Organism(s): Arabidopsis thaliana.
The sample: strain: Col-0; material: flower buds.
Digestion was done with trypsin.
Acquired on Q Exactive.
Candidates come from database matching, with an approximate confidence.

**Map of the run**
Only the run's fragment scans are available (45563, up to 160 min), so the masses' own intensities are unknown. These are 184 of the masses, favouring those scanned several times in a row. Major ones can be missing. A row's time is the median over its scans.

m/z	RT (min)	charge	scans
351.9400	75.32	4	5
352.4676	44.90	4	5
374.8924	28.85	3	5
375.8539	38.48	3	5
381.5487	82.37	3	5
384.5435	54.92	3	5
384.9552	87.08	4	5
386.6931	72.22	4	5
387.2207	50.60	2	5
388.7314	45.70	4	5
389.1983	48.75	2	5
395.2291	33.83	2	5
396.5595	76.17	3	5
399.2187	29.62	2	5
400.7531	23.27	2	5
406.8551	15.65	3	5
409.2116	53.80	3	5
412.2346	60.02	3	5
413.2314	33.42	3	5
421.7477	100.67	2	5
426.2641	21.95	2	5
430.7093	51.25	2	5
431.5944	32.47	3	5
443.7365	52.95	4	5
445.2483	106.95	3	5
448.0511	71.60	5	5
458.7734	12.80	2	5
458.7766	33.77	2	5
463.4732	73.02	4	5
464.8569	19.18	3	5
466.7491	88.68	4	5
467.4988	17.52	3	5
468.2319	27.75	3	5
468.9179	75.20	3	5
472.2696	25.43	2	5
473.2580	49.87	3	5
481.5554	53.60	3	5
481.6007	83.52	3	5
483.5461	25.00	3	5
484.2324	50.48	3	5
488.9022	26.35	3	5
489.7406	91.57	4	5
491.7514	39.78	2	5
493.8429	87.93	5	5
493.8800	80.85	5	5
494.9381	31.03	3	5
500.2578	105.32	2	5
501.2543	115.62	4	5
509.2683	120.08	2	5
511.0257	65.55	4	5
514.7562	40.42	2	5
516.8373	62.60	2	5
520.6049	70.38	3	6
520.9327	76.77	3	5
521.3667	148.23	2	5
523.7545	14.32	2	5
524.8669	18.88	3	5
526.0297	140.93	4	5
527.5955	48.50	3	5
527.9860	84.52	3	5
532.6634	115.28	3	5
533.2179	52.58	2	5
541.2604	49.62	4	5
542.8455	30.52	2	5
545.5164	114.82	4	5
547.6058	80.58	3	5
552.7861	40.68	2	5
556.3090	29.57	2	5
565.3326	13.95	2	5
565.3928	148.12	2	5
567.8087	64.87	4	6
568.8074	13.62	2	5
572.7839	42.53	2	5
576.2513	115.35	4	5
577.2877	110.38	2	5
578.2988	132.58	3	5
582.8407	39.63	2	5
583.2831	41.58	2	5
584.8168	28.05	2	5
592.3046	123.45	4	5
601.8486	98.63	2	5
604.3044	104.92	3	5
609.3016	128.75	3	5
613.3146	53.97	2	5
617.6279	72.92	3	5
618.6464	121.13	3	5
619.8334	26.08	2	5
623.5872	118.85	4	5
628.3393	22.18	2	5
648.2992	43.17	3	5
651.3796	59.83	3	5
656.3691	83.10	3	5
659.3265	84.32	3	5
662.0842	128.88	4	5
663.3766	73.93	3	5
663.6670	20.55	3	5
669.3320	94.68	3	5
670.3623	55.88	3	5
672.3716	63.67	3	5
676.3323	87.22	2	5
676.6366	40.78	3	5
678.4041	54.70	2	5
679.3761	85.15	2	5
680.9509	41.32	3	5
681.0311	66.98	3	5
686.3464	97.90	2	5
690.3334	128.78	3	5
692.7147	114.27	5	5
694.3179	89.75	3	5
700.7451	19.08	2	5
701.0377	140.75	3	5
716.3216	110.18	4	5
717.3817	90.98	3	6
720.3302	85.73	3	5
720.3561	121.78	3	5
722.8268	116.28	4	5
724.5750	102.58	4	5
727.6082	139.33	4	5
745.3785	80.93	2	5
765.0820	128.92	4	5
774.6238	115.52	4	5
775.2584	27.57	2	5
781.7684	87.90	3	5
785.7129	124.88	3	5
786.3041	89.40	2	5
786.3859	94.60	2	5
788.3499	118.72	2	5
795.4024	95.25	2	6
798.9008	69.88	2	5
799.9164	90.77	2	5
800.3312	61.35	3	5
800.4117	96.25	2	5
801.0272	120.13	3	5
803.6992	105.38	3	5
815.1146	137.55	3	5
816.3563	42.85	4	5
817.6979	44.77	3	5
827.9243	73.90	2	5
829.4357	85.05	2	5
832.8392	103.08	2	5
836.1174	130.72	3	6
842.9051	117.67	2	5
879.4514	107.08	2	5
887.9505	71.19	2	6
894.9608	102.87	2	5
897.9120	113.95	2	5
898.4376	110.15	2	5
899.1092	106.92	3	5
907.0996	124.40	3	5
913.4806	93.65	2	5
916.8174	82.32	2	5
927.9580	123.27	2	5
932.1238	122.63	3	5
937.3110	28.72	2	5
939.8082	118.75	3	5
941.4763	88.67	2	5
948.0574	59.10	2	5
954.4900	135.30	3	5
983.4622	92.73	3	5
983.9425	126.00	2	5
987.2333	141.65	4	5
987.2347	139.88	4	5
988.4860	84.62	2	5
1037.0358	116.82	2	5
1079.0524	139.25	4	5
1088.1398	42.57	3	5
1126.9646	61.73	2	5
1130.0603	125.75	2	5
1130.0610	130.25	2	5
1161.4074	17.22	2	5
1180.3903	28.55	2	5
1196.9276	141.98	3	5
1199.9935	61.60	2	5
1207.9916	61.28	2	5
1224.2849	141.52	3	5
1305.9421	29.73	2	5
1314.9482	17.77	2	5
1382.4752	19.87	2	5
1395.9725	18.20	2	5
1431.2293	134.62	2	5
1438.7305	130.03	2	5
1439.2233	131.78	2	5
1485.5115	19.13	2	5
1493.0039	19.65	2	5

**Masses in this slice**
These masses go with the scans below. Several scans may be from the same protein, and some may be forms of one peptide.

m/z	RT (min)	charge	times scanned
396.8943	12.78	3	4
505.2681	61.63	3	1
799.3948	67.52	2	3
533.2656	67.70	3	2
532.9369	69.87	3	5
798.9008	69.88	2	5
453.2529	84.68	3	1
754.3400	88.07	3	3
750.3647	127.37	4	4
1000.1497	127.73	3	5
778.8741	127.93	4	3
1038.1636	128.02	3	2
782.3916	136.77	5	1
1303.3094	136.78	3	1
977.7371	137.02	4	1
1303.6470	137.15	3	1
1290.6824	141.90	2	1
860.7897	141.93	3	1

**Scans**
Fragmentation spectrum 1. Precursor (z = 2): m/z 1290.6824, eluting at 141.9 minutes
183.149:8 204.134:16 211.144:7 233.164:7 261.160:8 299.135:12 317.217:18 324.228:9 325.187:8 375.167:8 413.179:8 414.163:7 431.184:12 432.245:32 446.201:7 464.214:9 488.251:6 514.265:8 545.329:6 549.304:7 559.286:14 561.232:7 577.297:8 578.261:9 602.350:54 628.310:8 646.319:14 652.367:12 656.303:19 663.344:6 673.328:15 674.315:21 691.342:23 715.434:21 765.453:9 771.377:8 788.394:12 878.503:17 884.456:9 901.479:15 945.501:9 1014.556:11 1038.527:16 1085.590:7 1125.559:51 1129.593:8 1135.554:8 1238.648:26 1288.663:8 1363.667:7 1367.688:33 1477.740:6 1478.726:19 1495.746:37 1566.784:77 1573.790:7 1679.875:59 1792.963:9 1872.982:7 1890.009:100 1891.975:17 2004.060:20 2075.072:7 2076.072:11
Proposed peptide: IFSGTANPILAQEISC(cam)YLGLDLGK [90%]
Ions assigned: 1890.01 (y17) | 1566.78 (y14) | 1679.88 (y15) | 602.35 (y6) | 1125.56 (y10) | 1495.75 (y13) | 1367.69 (y12) | 432.25 (y4) | 1238.65 (y11) | 691.34 (b7) | 715.43 (y7) | 674.32 (b7-NH3) | 2004.06 (y18) | 1478.73 (y13-NH3) | 317.22 (y3) | 878.50 (y8) | 1038.53 (y9) | 204.13 (y2) | 673.33 (b7-H2O) | 901.48 (b9) | 559.29 (b6-H2O) | 788.39 (b8) | 652.37 (int(PILAQE)) | 2076.07 (y19 13C) | 1014.56 (b10) | 884.46 (b9-NH3) | 1792.96 (y16) | 945.50 (y17^2+) | 324.23 (int(PIL)) | 183.15 (int(PI-CO)) | 577.30 (b6) | 325.19 (int(NPI)) | 261.16 (b2) | 2075.07 (y19) | 233.16 (a2) | 1872.98 (y17-NH3) | 1085.59 (b11) | 211.14 (int(PI)) | 549.30 (a6) | 545.33 (y5) | 663.34 (a7) | 488.25 (b5-H2O) | 1477.74 (y13-H2O)

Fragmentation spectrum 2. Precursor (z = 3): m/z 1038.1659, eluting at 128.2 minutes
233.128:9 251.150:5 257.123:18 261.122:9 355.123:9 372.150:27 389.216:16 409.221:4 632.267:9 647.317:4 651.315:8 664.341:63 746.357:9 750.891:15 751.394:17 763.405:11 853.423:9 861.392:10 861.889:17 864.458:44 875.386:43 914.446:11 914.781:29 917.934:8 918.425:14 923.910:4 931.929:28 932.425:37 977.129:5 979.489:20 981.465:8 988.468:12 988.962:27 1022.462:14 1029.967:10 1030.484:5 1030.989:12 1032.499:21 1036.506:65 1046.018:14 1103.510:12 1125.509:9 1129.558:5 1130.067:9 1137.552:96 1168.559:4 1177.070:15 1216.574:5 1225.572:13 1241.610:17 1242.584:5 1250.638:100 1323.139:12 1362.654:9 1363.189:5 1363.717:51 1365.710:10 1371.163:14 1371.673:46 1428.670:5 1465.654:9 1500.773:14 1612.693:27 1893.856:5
Proposed peptide: NAADPYKFDGGNSAGFHLLTGDTVPASFSR [99%]
Ions assigned: 1250.64 (y12) | 1137.55 (y11) | 1036.51 (y10) | 664.34 (y6) | 1363.72 (y13) | 864.46 (y8) | 875.39 (b17^2+) | 932.43 (b18^2+ 13C) | 931.93 (b18^2+) | 372.15 (b4) | 1612.69 (b16) | 1032.50 (precursor-NH3^3+) | 979.49 (y9) | 257.12 (b3) | 751.39 (y14^2+ 13C) | 389.22 (int(PYK)) | 1177.07 (y23^2+) | 750.89 (y14^2+) | 1022.46 (b9) | 1046.02 (y21^2+) | 1371.16 (y26^2+) | 1500.77 (y14) | 1103.51 (y22^2+) | 1030.99 (b20-NH3^2+ 13C) | 988.47 (b19^2+) | 763.41 (y7) | 1029.97 (b20-H2O^2+) | 233.13 (int(PY-CO)) | 632.27 (b6) | 261.12 (int(PY)) | 1362.65 (y26-NH3^2+) | 355.12 (b4-NH3) | 1465.65 (b15) | 651.32 (int(PYKFD)) | 1030.48 (b20-NH3^2+) | 1216.57 (b24-NH3^2+) | 251.15 (int(HL)) | 1428.67 (y27^2+) | 647.32 (y6-NH3) | 409.22 (y3) | 1168.56 (y23-NH3^2+)

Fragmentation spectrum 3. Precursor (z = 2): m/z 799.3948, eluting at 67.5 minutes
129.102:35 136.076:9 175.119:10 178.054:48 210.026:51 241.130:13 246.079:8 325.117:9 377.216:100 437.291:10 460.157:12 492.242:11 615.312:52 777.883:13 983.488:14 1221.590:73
Proposed peptide: TRLEDSIYQN(deam)TTR [90%]
Ions assigned: 377.22 (y3) | 1221.59 (b10) | 615.31 (b5) | 983.49 (y8) | 241.13 (b2-NH3) | 492.24 (y4) | 175.12 (y1) | 136.08 (imm. Y)

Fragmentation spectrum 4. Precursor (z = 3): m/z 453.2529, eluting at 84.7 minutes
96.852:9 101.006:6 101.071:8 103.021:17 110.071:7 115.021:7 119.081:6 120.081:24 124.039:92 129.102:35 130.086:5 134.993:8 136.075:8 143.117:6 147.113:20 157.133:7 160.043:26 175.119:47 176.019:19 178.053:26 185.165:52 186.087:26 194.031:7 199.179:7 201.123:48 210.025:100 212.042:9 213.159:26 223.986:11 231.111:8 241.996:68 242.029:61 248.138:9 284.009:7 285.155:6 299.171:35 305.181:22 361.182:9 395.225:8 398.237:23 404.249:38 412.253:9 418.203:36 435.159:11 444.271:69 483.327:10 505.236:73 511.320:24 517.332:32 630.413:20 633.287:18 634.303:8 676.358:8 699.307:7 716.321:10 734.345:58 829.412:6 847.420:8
Proposed peptide: LVANLITQSGADR [99%]
Ions assigned: 505.24 (y5) | 734.35 (y7) | 185.17 (a2) | 175.12 (y1) | 418.20 (y4) | 299.17 (int(ANL)) | 213.16 (b2) | 511.32 (b5) | 398.24 (b4) | 633.29 (y6) | 483.33 (a5) | 716.32 (y7-H2O) | 361.18 (y3) | 412.25 (int(ANLI)) | 101.07 (imm. Q) | 847.42 (y8) | 829.41 (y8-H2O) | 285.16 (int(VAN))

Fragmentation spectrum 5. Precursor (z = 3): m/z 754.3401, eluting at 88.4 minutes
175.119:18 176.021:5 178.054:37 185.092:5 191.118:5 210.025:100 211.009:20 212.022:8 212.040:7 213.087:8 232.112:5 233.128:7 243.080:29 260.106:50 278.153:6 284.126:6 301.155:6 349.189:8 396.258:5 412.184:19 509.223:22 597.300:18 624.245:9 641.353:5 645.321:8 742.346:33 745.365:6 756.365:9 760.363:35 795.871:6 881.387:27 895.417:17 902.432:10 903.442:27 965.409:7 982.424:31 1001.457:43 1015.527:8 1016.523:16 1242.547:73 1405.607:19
Proposed peptide: MQPDAQGKYPYTGSLDC(cam)AMK [99%]
Ions assigned: 1242.55 (y11) | 260.11 (b2) | 1001.46 (y18^2+) | 982.42 (y9) | 243.08 (b2-NH3) | 881.39 (y8) | 509.22 (y4) | 1405.61 (y12) | 412.18 (int(QPDA)) | 597.30 (int(PDAQGK)) | 895.42 (y16^2+) | 624.25 (y5) | 213.09 (int(PD)) | 349.19 (y3) | 965.41 (y9-NH3) | 284.13 (int(PDA)) | 278.15 (y2) | 795.87 (y14^2+) | 185.09 (int(PD-CO)) | 232.11 (a2)

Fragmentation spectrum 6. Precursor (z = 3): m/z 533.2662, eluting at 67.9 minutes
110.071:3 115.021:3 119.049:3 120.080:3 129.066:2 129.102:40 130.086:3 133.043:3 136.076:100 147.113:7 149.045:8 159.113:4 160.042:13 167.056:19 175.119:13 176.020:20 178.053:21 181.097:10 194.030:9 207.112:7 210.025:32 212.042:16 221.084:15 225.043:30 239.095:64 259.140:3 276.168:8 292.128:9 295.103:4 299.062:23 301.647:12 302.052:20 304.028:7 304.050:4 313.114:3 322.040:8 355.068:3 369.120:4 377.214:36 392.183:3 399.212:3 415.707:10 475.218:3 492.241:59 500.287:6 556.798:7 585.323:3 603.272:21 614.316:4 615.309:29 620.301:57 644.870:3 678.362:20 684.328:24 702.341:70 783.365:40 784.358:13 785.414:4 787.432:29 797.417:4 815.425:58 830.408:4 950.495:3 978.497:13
Same neutral mass as scan 3, in a different charge state and at about the same time. The peaks in common include that scan's b5, y1, y3 and y4.
Proposed peptide: TRLEDSIYQN(deam)TTR [99%]
Ions assigned: 136.08 (imm. Y) | 702.34 (b6) | 492.24 (y4) | 815.43 (b7) | 620.30 (y5) | 783.37 (y6) | 377.21 (y3) | 615.31 (b5) | 787.43 (a7) | 684.33 (b6-H2O) | 603.27 (y5-NH3) | 175.12 (y1) | 978.50 (b8) | 301.65 (y5-H2O^2+) | 292.13 (int(YQ)) | 276.17 (y2) | 500.29 (b4) | 797.42 (b7-H2O) | 392.18 (y6^2+) | 399.21 (b7-H2O^2+) | 475.22 (y4-NH3) | 259.14 (y2-NH3) | 950.50 (a8)

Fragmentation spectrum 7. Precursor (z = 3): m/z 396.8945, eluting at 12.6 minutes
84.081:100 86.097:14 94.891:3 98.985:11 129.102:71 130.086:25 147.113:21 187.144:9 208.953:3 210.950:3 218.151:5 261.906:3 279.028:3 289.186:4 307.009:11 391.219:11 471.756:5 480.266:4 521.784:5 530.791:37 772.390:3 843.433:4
Proposed peptide: KTQGRESIAAK [99%]
Ions assigned: 84.08 (imm. K-NH3) | 129.10 (y1-H2O) | 530.79 (y10^2+) | 130.09 (y1-NH3) | 147.11 (y1) | 86.10 (imm. L/I) | 391.22 (precursor-NH3^3+) | 521.78 (b10^2+) | 471.76 (y9-NH3^2+) | 218.15 (y2) | 480.27 (y9^2+) | 289.19 (y3)

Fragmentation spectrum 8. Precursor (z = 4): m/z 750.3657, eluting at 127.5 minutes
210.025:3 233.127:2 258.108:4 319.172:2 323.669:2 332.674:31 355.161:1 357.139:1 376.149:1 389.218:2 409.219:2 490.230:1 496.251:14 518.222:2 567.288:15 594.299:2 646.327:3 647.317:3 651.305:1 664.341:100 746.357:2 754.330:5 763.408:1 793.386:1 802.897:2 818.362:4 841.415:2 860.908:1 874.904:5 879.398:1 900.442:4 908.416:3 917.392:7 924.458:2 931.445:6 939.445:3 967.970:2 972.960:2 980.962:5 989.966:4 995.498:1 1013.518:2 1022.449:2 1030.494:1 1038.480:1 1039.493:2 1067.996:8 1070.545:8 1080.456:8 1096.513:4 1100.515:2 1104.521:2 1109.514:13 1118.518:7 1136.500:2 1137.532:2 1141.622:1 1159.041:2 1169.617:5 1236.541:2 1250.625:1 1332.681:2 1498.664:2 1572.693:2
Compared with scan 2, the neutral mass is about 114.04 Da lighter. Shared peaks include that scan's y3, y6, y7 and y12. Moved by the same mass, divided by the ion's charge: scan 2's b4 to 258.11 (b3 here), b6 to 518.22 (b5 here), b9 to 908.42 (b8 here), b16 to 1498.66 (b15 here), b17^2+ to 818.36 (b16^2+ here).
Proposed peptide: AADPYKFDGGNSAGFHLLTGDTVPASFSR [99%]
Ions assigned: 664.34 (y6) | 332.67 (y6^2+) | 567.29 (y5) | 496.25 (y4) | 1109.51 (b22-H2O^2+) | 1068.00 (b21^2+) | 1118.52 (b22^2+) | 931.45 (b18^2+) | 874.90 (b17^2+) | 818.36 (b16^2+) | 258.11 (b3) | 908.42 (b8) | 647.32 (y6-NH3) | 389.22 (int(PYK)) | 972.96 (b19-H2O^2+) | 1159.04 (b23-H2O^2+) | 409.22 (y3) | 1498.66 (b15) | 518.22 (b5) | 1022.45 (b10) | 1136.50 (b11) | 763.41 (y7) | 793.39 (b7) | 490.23 (a5) | 376.15 (int(DPY)) | 355.16 (b4) | 1250.63 (y12)

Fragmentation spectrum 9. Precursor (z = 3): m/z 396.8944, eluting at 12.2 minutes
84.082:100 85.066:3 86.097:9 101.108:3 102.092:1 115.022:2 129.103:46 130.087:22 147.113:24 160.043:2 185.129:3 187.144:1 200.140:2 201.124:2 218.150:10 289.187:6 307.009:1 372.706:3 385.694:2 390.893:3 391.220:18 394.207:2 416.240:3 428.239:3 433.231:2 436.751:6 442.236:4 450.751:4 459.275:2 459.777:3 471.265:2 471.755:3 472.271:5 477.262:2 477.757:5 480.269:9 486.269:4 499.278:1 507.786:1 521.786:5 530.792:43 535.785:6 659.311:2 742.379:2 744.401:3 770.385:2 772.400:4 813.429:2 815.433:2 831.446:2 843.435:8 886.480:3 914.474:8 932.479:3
The same precursor as scan 7 and at about the same time. Shared peaks include scan 7's b10^2+, y1, y2, y3, y9^2+ and y10^2+.
Proposed peptide: KTQGRESIAAK [99%]
Ions assigned: 84.08 (imm. K-NH3) | 129.10 (y1-H2O) | 530.79 (y10^2+) | 147.11 (y1) | 130.09 (y1-NH3) | 391.22 (precursor-NH3^3+) | 218.15 (y2) | 480.27 (y9^2+) | 86.10 (imm. L/I) | 289.19 (y3) | 521.79 (b10^2+) | 477.76 (b9-NH3^2+) | 450.75 (b8^2+) | 486.27 (b9^2+) | 442.24 (b8-NH3^2+) | 416.24 (y8^2+) | 185.13 (int(IA)) | 471.76 (y9-NH3^2+) | 101.11 (a1) | 390.89 (precursor-H2O^3+) | 200.14 (y2-H2O) | 385.69 (b7-NH3^2+) | 201.12 (y2-NH3) | 477.26 (b9-H2O^2+) | 394.21 (b7^2+) | 770.39 (b7-NH3) | 471.27 (y9-H2O^2+)

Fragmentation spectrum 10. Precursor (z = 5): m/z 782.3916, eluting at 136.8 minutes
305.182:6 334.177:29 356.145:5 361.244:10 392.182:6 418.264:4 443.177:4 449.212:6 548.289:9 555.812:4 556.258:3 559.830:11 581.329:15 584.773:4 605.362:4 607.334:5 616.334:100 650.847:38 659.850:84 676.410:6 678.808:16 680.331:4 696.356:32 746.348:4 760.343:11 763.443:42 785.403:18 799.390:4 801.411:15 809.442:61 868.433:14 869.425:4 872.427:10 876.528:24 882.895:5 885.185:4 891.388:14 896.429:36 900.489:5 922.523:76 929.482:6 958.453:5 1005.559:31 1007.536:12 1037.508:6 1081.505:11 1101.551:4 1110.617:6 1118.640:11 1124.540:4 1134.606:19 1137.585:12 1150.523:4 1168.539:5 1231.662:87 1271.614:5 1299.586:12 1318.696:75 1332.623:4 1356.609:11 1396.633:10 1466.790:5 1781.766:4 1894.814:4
Proposed peptide: VLAC(cam)DLHSGQSMGYFDIPVDHVYGQPVILDYLASK [90%]
Ions assigned: 922.52 (y8) | 809.44 (y7) | 896.43 (b8) | 696.36 (y6) | 678.81 (b13^2+) | 581.33 (y5) | 891.39 (b16^2+) | 868.43 (a8) | 1299.59 (b12) | 1007.54 (y18^2+) | 559.83 (y10^2+) | 1356.61 (b13) | 1118.64 (y10) | 760.34 (b14^2+) | 1081.51 (b10) | 449.21 (int(PVDH)) | 305.18 (y3) | 392.18 (int(LDY)) | 1466.79 (y13) | 1168.54 (b11) | 1150.52 (b11-H2O) | 1781.77 (b16) | 584.77 (b11^2+) | 418.26 (y4)

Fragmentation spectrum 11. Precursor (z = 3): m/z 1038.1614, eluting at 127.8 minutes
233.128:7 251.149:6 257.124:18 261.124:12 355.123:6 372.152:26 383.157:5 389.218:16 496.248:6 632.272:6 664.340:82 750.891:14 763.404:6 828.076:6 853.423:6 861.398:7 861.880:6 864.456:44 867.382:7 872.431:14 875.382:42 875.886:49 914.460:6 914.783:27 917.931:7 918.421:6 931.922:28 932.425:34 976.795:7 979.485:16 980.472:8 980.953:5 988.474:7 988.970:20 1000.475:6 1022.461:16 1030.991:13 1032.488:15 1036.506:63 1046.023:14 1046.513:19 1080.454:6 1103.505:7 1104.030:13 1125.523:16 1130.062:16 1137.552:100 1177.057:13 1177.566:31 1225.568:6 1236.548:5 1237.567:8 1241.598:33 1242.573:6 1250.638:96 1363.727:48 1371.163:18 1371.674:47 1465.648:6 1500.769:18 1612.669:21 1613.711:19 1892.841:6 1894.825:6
The same precursor as scan 2 and at about the same time. The peaks in common include scan 2's y11, y12, y13, y14, y14^2+, y21^2+, y23^2+ and y26^2+.
Proposed peptide: NAADPYKFDGGNSAGFHLLTGDTVPASFSR [99%]
Ions assigned: 1137.55 (y11) | 1250.64 (y12) | 664.34 (y6) | 1036.51 (y10) | 875.89 (b17^2+ 13C) | 1363.73 (y13) | 1371.67 (y26^2+ 13C) | 864.46 (y8) | 875.38 (b17^2+) | 932.43 (b18^2+ 13C) | 1177.57 (y23^2+ 13C) | 931.92 (b18^2+) | 372.15 (b4) | 1371.16 (y26^2+) | 1500.77 (y14) | 257.12 (b3) | 1022.46 (b9) | 389.22 (int(PYK)) | 979.49 (y9) | 1032.49 (precursor-NH3^3+) | 1046.02 (y21^2+) | 750.89 (y14^2+) | 1177.06 (y23^2+) | 261.12 (int(PY)) | 980.47 (y19-NH3^2+) | 988.47 (b19^2+) | 233.13 (int(PY-CO)) | 251.15 (int(HL)) | 496.25 (y4) | 355.12 (b4-NH3) | 632.27 (b6) | 1465.65 (b15) | 763.40 (y7)

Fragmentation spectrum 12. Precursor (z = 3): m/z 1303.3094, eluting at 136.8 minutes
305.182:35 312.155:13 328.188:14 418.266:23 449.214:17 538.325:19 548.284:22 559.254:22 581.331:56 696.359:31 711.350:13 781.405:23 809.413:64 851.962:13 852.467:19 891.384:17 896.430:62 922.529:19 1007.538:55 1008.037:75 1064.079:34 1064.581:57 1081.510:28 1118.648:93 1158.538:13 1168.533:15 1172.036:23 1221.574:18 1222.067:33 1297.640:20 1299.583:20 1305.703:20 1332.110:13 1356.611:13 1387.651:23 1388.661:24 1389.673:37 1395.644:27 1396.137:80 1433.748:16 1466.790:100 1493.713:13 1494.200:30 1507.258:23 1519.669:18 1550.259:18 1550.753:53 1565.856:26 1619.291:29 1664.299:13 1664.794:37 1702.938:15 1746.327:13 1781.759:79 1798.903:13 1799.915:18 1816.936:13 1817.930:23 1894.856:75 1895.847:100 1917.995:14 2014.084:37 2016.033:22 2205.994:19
The same neutral mass as scan 10, in a different charge state and at about the same time. Shared peaks include that scan's y3, y4, y5, y6, y8, y10, y13 and y18^2+.
Proposed peptide: VLAC(cam)DLHSGQSMGYFDIPVDHVYGQPVILDYLASK [99%]
Ions assigned: 1895.85 (b17 13C) | 1466.79 (y13) | 1118.65 (y10) | 1396.14 (b25^2+ 13C) | 1781.76 (b16) | 1894.86 (b17) | 1008.04 (y18^2+ 13C) | 809.41 (b7) | 896.43 (b8) | 1064.58 (y19^2+ 13C) | 581.33 (y5) | 1007.54 (y18^2+) | 1550.75 (b28^2+ 13C) | 2014.08 (y18) | 1664.79 (b30^2+ 13C) | 305.18 (y3) | 1064.08 (y19^2+) | 1222.07 (b22^2+ 13C) | 696.36 (y6) | 1081.51 (b10) | 1395.64 (b25^2+) | 1565.86 (y14) | 781.41 (a7) | 1817.93 (y16) | 418.27 (y4) | 1172.04 (b21^2+) | 548.28 (int(PVDHV)) | 559.25 (b5) | 1297.64 (precursor-NH3^3+) | 1299.58 (b12) | 922.53 (y8) | 852.47 (y15^2+ 13C) | 538.33 (int(PVILD)) | 2205.99 (b20) | 1519.67 (b14) | 1799.92 (y16-H2O) | 1221.57 (b22^2+) | 1550.26 (b28^2+) | 449.21 (int(PVDH)) | 891.38 (b16^2+) | 1702.94 (y15) | 1168.53 (b11) | 312.16 (int(PVD)) | 1356.61 (b13) | 1493.71 (b27^2+) | 1664.30 (b30^2+) | 851.96 (y15^2+) | 711.35 (int(PVDHVY))

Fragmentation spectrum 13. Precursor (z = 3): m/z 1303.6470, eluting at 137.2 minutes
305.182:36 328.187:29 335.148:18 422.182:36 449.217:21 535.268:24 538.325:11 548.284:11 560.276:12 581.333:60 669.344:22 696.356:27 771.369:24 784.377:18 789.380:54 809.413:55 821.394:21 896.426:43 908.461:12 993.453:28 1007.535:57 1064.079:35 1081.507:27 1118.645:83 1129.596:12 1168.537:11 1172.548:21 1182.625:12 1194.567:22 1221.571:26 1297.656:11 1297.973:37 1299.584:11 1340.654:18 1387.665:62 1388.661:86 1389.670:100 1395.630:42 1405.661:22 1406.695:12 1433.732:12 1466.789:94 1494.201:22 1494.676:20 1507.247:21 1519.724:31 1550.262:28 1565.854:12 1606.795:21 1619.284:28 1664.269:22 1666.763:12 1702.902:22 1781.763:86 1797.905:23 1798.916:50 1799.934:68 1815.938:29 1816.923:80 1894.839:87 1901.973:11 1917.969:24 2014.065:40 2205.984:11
Proposed peptide: VLAC(cam)DLHSGQSMGYFDIPVDHVYGQPVILDYLASK via the M+1 peak [90%]
Ions assigned: 1466.79 (y13) | 1894.84 (b17) | 1781.76 (b16) | 1118.65 (y10) | 1799.93 (y16-H2O) | 581.33 (y5) | 1007.54 (y18^2+) | 809.41 (b7) | 896.43 (b8) | 1395.63 (b25^2+) | 2014.07 (y18) | 305.18 (y3) | 1064.08 (y19^2+) | 1550.26 (b28^2+) | 1081.51 (b10) | 696.36 (y6) | 1221.57 (b22^2+) | 1702.90 (y15) | 1664.27 (b30^2+) | 449.22 (int(PVDH)) | 1606.80 (b29^2+) | 1565.85 (y14) | 1666.76 (b15) | 2205.98 (b20) | 1299.58 (b12) | 1297.66 (precursor-NH3^3+) | 538.33 (int(PVILD)) | 1168.54 (b11) | 548.28 (int(PVDHV))

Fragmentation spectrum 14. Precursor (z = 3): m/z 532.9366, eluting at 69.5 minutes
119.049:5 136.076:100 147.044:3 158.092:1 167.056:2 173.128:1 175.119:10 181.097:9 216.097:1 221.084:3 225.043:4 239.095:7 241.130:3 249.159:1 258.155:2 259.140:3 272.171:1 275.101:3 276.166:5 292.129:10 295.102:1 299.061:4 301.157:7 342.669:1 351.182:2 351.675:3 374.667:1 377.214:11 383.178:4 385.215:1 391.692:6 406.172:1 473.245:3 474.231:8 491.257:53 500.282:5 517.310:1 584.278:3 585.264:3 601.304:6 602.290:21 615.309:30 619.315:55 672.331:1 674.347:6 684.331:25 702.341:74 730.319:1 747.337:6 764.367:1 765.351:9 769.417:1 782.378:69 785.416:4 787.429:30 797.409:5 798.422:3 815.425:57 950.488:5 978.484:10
Against scan 3, the neutral mass is about 0.99 Da lighter. Recurring here: that scan's b5, y1 and y3. Shifted by that mass: scan 3's y4 to 491.26.
Proposed peptide: TRLEDSIYQNTTR [99%]
Ions assigned: 136.08 (imm. Y) | 702.34 (b6) | 782.38 (y6) | 815.43 (b7) | 619.32 (y5) | 491.26 (y4) | 615.31 (b5) | 787.43 (a7) | 684.33 (b6-H2O) | 602.29 (y5-NH3) | 377.21 (y3) | 175.12 (y1) | 292.13 (int(YQ)) | 978.48 (b8) | 765.35 (y6-NH3) | 474.23 (y4-NH3) | 301.16 (y5-H2O^2+) | 601.30 (y5-H2O) | 391.69 (y6^2+) | 674.35 (a6) | 276.17 (y2) | 500.28 (b4) | 950.49 (a8) | 797.41 (b7-H2O) | 383.18 (y6-NH3^2+) | 351.68 (b6^2+) | 259.14 (y2-NH3) | 241.13 (b2-NH3) | 473.25 (y4-H2O) | 258.16 (b2) | 216.10 (int(NT)) | 158.09 (y1-NH3) | 406.17 (int(YQN)) | 342.67 (b6-H2O^2+) | 764.37 (y6-H2O)

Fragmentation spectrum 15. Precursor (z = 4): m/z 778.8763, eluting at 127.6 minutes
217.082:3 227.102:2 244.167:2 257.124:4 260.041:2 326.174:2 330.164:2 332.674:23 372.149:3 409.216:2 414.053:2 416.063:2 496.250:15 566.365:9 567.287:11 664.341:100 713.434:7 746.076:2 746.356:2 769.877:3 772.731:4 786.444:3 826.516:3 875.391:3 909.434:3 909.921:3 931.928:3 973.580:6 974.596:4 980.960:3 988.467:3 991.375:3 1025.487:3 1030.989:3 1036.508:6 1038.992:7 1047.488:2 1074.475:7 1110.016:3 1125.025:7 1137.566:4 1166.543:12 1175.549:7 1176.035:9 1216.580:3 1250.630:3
Same neutral mass as scan 2, in a different charge state. The peaks in common include that scan's b17^2+, b18^2+, b19^2+, y3, y6, y10, y11 and y12.
Proposed peptide: NAADPYKFDGGNSAGFHLLTGDTVPASFSR [90%]
Ions assigned: 664.34 (y6) | 332.67 (y6^2+) | 496.25 (y4) | 1166.54 (b23-H2O^2+) | 567.29 (y5) | 1175.55 (b23^2+) | 1125.03 (b22^2+) | 1038.99 (b20^2+) | 1036.51 (y10) | 1137.57 (y11) | 257.12 (b3) | 988.47 (b19^2+) | 931.93 (b18^2+) | 1250.63 (y12) | 217.08 (int(DT)) | 1216.58 (b24-NH3^2+) | 875.39 (b17^2+) | 372.15 (b4) | 409.22 (y3)

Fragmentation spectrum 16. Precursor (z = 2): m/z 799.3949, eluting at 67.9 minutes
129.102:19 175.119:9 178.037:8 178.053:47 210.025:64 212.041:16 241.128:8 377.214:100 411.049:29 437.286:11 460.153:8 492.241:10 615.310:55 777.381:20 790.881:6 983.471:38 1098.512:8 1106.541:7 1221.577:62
Same precursor as scan 3 and at about the same time. Shared peaks include scan 3's b5, b10, y1, y3, y4 and y8.
Proposed peptide: TRLEDSIYQN(deam)TTR [90%]
Ions assigned: 377.21 (y3) | 1221.58 (b10) | 615.31 (b5) | 983.47 (y8) | 492.24 (y4) | 175.12 (y1) | 241.13 (b2-NH3) | 1098.51 (y9) | 1106.54 (b9) | 790.88 (precursor-NH3^2+)

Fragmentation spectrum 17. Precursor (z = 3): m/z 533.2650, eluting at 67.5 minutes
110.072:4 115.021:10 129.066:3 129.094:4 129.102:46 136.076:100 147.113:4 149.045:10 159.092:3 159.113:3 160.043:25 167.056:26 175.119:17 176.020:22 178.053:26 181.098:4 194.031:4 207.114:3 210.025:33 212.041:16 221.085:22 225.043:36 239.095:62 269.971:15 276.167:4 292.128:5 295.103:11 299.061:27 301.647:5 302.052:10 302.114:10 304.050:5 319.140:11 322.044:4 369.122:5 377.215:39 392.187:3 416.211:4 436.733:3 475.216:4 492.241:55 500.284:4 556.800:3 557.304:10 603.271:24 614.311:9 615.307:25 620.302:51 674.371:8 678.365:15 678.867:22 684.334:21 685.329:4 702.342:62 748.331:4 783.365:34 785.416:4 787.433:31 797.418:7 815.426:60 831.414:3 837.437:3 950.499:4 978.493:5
Same neutral mass as scan 3, at another charge and at about the same time. The peaks in common include scan 3's b5, y1, y3 and y4.
Proposed peptide: TRLEDSIYQN(deam)TTR [99%]
Ions assigned: 136.08 (imm. Y) | 702.34 (b6) | 815.43 (b7) | 492.24 (y4) | 620.30 (y5) | 377.22 (y3) | 783.37 (y6) | 787.43 (a7) | 615.31 (b5) | 603.27 (y5-NH3) | 684.33 (b6-H2O) | 175.12 (y1) | 797.42 (b7-H2O) | 292.13 (int(YQ)) | 301.65 (y5-H2O^2+) | 978.49 (b8) | 276.17 (y2) | 500.28 (b4) | 475.22 (y4-NH3) | 950.50 (a8) | 392.19 (y6^2+)

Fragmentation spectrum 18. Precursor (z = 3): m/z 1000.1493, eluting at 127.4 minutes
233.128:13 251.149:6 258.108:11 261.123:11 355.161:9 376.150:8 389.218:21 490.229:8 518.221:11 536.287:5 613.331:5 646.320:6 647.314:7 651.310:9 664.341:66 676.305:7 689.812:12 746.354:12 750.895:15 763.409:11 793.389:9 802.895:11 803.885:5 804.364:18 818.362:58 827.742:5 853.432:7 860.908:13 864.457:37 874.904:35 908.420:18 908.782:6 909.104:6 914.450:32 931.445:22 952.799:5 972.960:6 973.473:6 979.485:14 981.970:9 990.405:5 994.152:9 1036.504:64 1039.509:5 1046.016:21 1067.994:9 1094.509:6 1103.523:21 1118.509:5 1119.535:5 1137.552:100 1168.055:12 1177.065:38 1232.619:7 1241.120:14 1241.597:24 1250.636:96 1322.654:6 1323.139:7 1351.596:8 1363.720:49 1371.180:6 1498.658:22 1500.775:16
Same neutral mass as scan 8, at another charge and at about the same time. Recurring here: that scan's b16^2+, b17^2+, b18^2+, b21^2+, b22^2+, y6, y7 and y12.
Proposed peptide: AADPYKFDGGNSAGFHLLTGDTVPASFSR [99%]
Ions assigned: 1137.55 (y11) | 1250.64 (y12) | 664.34 (y6) | 1036.50 (y10) | 818.36 (b16^2+) | 1363.72 (y13) | 1177.07 (y23^2+) | 864.46 (y8) | 874.90 (b17^2+) | 914.45 (y26^3+) | 1498.66 (b15) | 931.45 (b18^2+) | 1103.52 (y22^2+) | 1046.02 (y21^2+) | 389.22 (int(PYK)) | 908.42 (b8) | 1500.78 (y14) | 750.90 (y14^2+) | 1241.12 (y24^2+) | 979.49 (y9) | 233.13 (int(PY-CO)) | 1168.06 (b23^2+) | 763.41 (y7) | 518.22 (b5) | 261.12 (int(PY)) | 258.11 (b3) | 651.31 (int(PYKFD)) | 981.97 (b19^2+) | 994.15 (precursor-H2O^3+) | 793.39 (b7) | 1067.99 (b21^2+) | 355.16 (b4) | 490.23 (a5) | 376.15 (int(DPY)) | 1351.60 (b14) | 647.31 (y6-NH3) | 676.31 (b14^2+) | 1232.62 (y12-H2O) | 972.96 (b19-H2O^2+) | 1322.65 (y25^2+) | 251.15 (int(HL)) | 1371.18 (y26^2+) | 646.32 (b6) | 1119.54 (y11-H2O) | 1118.51 (b22^2+) | 536.29 (int(PYKF))

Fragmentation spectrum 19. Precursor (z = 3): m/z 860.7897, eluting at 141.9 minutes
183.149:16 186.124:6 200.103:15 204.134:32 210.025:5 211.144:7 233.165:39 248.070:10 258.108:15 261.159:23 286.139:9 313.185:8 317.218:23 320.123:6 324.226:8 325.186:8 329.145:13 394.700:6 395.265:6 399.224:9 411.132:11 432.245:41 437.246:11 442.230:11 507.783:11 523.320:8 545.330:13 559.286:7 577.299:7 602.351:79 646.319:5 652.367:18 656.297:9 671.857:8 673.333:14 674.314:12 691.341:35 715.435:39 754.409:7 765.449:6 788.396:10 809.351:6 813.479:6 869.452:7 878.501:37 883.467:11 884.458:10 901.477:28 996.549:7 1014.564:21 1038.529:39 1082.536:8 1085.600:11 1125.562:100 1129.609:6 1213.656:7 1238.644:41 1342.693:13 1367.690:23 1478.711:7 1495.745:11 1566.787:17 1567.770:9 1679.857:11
The same neutral mass as scan 1, at another charge and at about the same time. Recurring here: scan 1's y8, y9, y10, y11, y12, y13, y14 and y15.
Proposed peptide: IFSGTANPILAQEISC(cam)YLGLDLGK [90%]
Ions assigned: 1125.56 (y10) | 602.35 (y6) | 432.25 (y4) | 1238.64 (y11) | 715.44 (y7) | 1038.53 (y9) | 233.17 (a2) | 878.50 (y8) | 691.34 (b7) | 204.13 (y2) | 901.48 (b9) | 317.22 (y3) | 1367.69 (y12) | 261.16 (b2) | 1014.56 (b10) | 652.37 (int(PILAQE)) | 1566.79 (y14) | 183.15 (int(PI-CO)) | 200.10 (int(AQ)) | 258.11 (int(QE)) | 673.33 (b7-H2O) | 329.15 (int(AQE)) | 545.33 (y5) | 1342.69 (b13) | 674.31 (b7-NH3) | 1085.60 (b11) | 1495.75 (y13) | 1679.86 (y15) | 442.23 (int(LAQE)) | 883.47 (b9-H2O) | 411.13 (int(SC(cam)Y)) | 248.07 (int(SC(cam))) | 884.46 (b9-NH3) | 788.40 (b8) | 286.14 (int(GLD)) | 399.22 (int(LGLD)) | 523.32 (int(PILAQ)) | 325.19 (int(NPI)) | 313.19 (int(LAQ)) | 324.23 (int(PIL)) | 1478.71 (y13-NH3) | 996.55 (b10-H2O) | 577.30 (b6) | 1213.66 (b12) | 559.29 (b6-H2O) | 211.14 (int(PI)) | 186.12 (y2-H2O) | 395.27 (int(PILA))

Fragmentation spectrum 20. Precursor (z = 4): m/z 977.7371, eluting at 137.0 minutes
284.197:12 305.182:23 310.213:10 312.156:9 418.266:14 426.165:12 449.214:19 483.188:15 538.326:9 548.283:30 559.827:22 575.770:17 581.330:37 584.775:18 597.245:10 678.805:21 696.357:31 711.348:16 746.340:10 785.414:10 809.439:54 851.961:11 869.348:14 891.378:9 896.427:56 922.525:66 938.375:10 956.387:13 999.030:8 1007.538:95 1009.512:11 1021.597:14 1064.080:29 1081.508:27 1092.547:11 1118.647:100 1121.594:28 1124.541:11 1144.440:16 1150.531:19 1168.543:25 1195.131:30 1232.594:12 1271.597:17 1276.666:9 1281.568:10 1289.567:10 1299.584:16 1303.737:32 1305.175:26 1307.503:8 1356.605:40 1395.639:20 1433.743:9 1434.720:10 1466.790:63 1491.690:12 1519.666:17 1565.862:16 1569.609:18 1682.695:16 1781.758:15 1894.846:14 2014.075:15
The same neutral mass as scan 10, in a different charge state and at about the same time. Recurring here: scan 10's y5, y6, y7, y8, y10, y10^2+, y13 and y18^2+.
Proposed peptide: VLAC(cam)DLHSGQSMGYFDIPVDHVYGQPVILDYLASK [90%]
Ions assigned: 1118.65 (y10) | 1007.54 (y18^2+) | 922.53 (y8) | 1466.79 (y13) | 896.43 (b8) | 809.44 (y7) | 1356.61 (b13) | 581.33 (y5) | 1303.74 (y12) | 696.36 (y6) | 1195.13 (y21^2+) | 548.28 (int(PVDHV)) | 1064.08 (y19^2+) | 1121.59 (y20^2+) | 1081.51 (b10) | 1305.18 (y23^2+) | 1168.54 (b11) | 305.18 (y3) | 559.83 (y10^2+) | 678.81 (b13^2+) | 1395.64 (b25^2+) | 449.21 (int(PVDH)) | 1150.53 (b11-H2O) | 584.78 (b11^2+) | 575.77 (b11-H2O^2+) | 1519.67 (b14) | 1299.58 (b12) | 711.35 (int(PVDHVY)) | 1565.86 (y14) | 1781.76 (b16) | 2014.08 (y18) | 483.19 (int(GYFD)) | 1894.85 (b17) | 1021.60 (y9) | 418.27 (y4) | 426.17 (int(YFD)) | 1232.59 (y33^3+) | 284.20 (b3) | 851.96 (y15^2+) | 310.21 (int(IPV)) | 1281.57 (b12-H2O) | 891.38 (b16^2+) | 538.33 (int(PVILD)) | 312.16 (int(PVD)) | 1276.67 (y22^2+) | 999.03 (y18-NH3^2+)

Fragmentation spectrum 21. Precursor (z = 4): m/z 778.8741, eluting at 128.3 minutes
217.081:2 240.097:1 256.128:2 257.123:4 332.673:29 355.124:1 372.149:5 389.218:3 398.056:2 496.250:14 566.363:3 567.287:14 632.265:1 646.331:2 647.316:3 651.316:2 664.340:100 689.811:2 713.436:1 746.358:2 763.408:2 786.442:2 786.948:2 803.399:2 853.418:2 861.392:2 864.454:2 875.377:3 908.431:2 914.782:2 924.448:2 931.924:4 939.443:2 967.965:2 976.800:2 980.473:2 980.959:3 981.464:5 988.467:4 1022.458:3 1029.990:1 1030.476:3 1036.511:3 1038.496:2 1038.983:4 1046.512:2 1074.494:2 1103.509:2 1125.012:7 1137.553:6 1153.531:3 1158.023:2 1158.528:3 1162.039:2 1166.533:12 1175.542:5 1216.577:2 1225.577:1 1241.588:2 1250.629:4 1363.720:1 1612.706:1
The same neutral mass as scan 11, in a different charge state and at about the same time. Recurring here: that scan's y4, y6, y7, y8, y10, y11, y12 and y13.
Proposed peptide: NAADPYKFDGGNSAGFHLLTGDTVPASFSR [99%]
Ions assigned: 664.34 (y6) | 332.67 (y6^2+) | 496.25 (y4) | 567.29 (y5) | 1166.53 (b23-H2O^2+) | 1125.01 (b22^2+) | 1137.55 (y11) | 1175.54 (b23^2+) | 372.15 (b4) | 931.92 (b18^2+) | 257.12 (b3) | 988.47 (b19^2+) | 1038.98 (b20^2+) | 1250.63 (y12) | 875.38 (b17^2+) | 389.22 (int(PYK)) | 1036.51 (y10) | 1030.48 (b20-NH3^2+) | 647.32 (y6-NH3) | 1022.46 (b9) | 646.33 (y6-H2O) | 763.41 (y7) | 651.32 (int(PYKFD)) | 864.45 (y8) | 980.47 (y19-NH3^2+) | 256.13 (int(PAS)) | 217.08 (int(DT)) | 1363.72 (y13) | 240.10 (b3-NH3) | 632.27 (b6) | 1612.71 (b16) | 355.12 (b4-NH3) | 1029.99 (b20-H2O^2+)

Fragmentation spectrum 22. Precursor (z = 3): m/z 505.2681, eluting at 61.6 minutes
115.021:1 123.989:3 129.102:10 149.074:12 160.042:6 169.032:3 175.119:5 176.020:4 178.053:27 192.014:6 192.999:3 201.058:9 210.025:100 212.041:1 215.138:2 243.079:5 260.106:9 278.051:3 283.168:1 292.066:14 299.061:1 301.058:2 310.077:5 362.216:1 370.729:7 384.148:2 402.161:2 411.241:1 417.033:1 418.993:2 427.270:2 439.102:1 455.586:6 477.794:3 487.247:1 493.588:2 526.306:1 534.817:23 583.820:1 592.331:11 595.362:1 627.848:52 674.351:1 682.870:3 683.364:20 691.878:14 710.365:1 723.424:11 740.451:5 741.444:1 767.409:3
Proposed peptide: MQADNTLPLAQRR [99%]
Ions assigned: 627.85 (y11^2+) | 534.82 (y9^2+) | 683.36 (y12-NH3^2+) | 691.88 (y12^2+) | 592.33 (y10^2+) | 723.42 (y6-NH3) | 260.11 (b2) | 370.73 (y6^2+) | 175.12 (y1) | 243.08 (b2-NH3) | 740.45 (y6) | 682.87 (y12-H2O^2+) | 477.79 (y8^2+) | 215.14 (int(TL)) | 402.16 (int(ADNT)) | 427.27 (y7^2+) | 526.31 (y9-NH3^2+) | 362.22 (y6-NH3^2+) | 583.82 (y10-NH3^2+)

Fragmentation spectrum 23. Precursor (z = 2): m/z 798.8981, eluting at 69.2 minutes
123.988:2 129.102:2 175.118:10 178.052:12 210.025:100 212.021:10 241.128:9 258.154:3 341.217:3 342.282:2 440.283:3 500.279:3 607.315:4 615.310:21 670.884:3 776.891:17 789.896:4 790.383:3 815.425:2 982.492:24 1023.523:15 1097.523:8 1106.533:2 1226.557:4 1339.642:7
The same neutral mass as scan 14, at another charge and at about the same time. The peaks in common include scan 14's b2, b4, b5, b7 and y1.
Proposed peptide: TRLEDSIYQNTTR [90%]
Ions assigned: 982.49 (y8) | 615.31 (b5) | 175.12 (y1) | 241.13 (b2-NH3) | 1097.52 (y9) | 1339.64 (y11) | 789.90 (precursor-H2O^2+) | 1226.56 (y10) | 790.38 (precursor-NH3^2+) | 500.28 (b4) | 258.15 (b2) | 815.43 (b7) | 1106.53 (b9)

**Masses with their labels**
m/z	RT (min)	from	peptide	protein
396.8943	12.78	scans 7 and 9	KTQGRESIAAK	PRS5 (or a close relative)
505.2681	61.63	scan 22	MQADNTLPLAQRR	DTC
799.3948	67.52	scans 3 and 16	TRLEDSIYQN(deam)TTR	PRS5
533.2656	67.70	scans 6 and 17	TRLEDSIYQN(deam)TTR	PRS5
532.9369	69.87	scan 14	TRLEDSIYQNTTR	PRS5
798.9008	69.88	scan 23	TRLEDSIYQNTTR	PRS5
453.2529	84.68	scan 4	LVANLITQSGADR	PRS5
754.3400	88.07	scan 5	MQPDAQGKYPYTGSLDC(cam)AMK	DTC
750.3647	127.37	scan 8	AADPYKFDGGNSAGFHLLTGDTVPASFSR	PRS5
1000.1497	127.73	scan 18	AADPYKFDGGNSAGFHLLTGDTVPASFSR	PRS5
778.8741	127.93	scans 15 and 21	NAADPYKFDGGNSAGFHLLTGDTVPASFSR	PRS5
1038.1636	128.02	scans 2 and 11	NAADPYKFDGGNSAGFHLLTGDTVPASFSR	PRS5
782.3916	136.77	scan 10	VLAC(cam)DLHSGQSMGYFDIPVDHVYGQPVILDYLASK	PRS5
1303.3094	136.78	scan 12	VLAC(cam)DLHSGQSMGYFDIPVDHVYGQPVILDYLASK	PRS5
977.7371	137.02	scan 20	VLAC(cam)DLHSGQSMGYFDIPVDHVYGQPVILDYLASK	PRS5
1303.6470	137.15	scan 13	VLAC(cam)DLHSGQSMGYFDIPVDHVYGQPVILDYLASK via the M+1 peak	PRS5
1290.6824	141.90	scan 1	IFSGTANPILAQEISC(cam)YLGLDLGK	PRS5
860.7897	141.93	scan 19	IFSGTANPILAQEISC(cam)YLGLDLGK	PRS5

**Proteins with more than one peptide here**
- Scans 1, 2, 3, 4, 6, 7, 8, 9, 10, 11, 12, 13, 14, 15, 16, 17, 18, 19, 20, 21 and 23: 7 peptides of Ribose-phosphate pyrophosphokinase 5, chloroplastic (PRS5, O64888). These scans cover residues 35-77, 80-103 and 174-232 of its 394 residues. 1 of the peptides could also come from a close relative.
- Scans 5 and 22: 2 peptides of Mitochondrial dicarboxylate/tricarboxylate transporter DTC (DTC, Q9C5M0). These scans cover residues 133-145 and 235-254 of its 298 residues.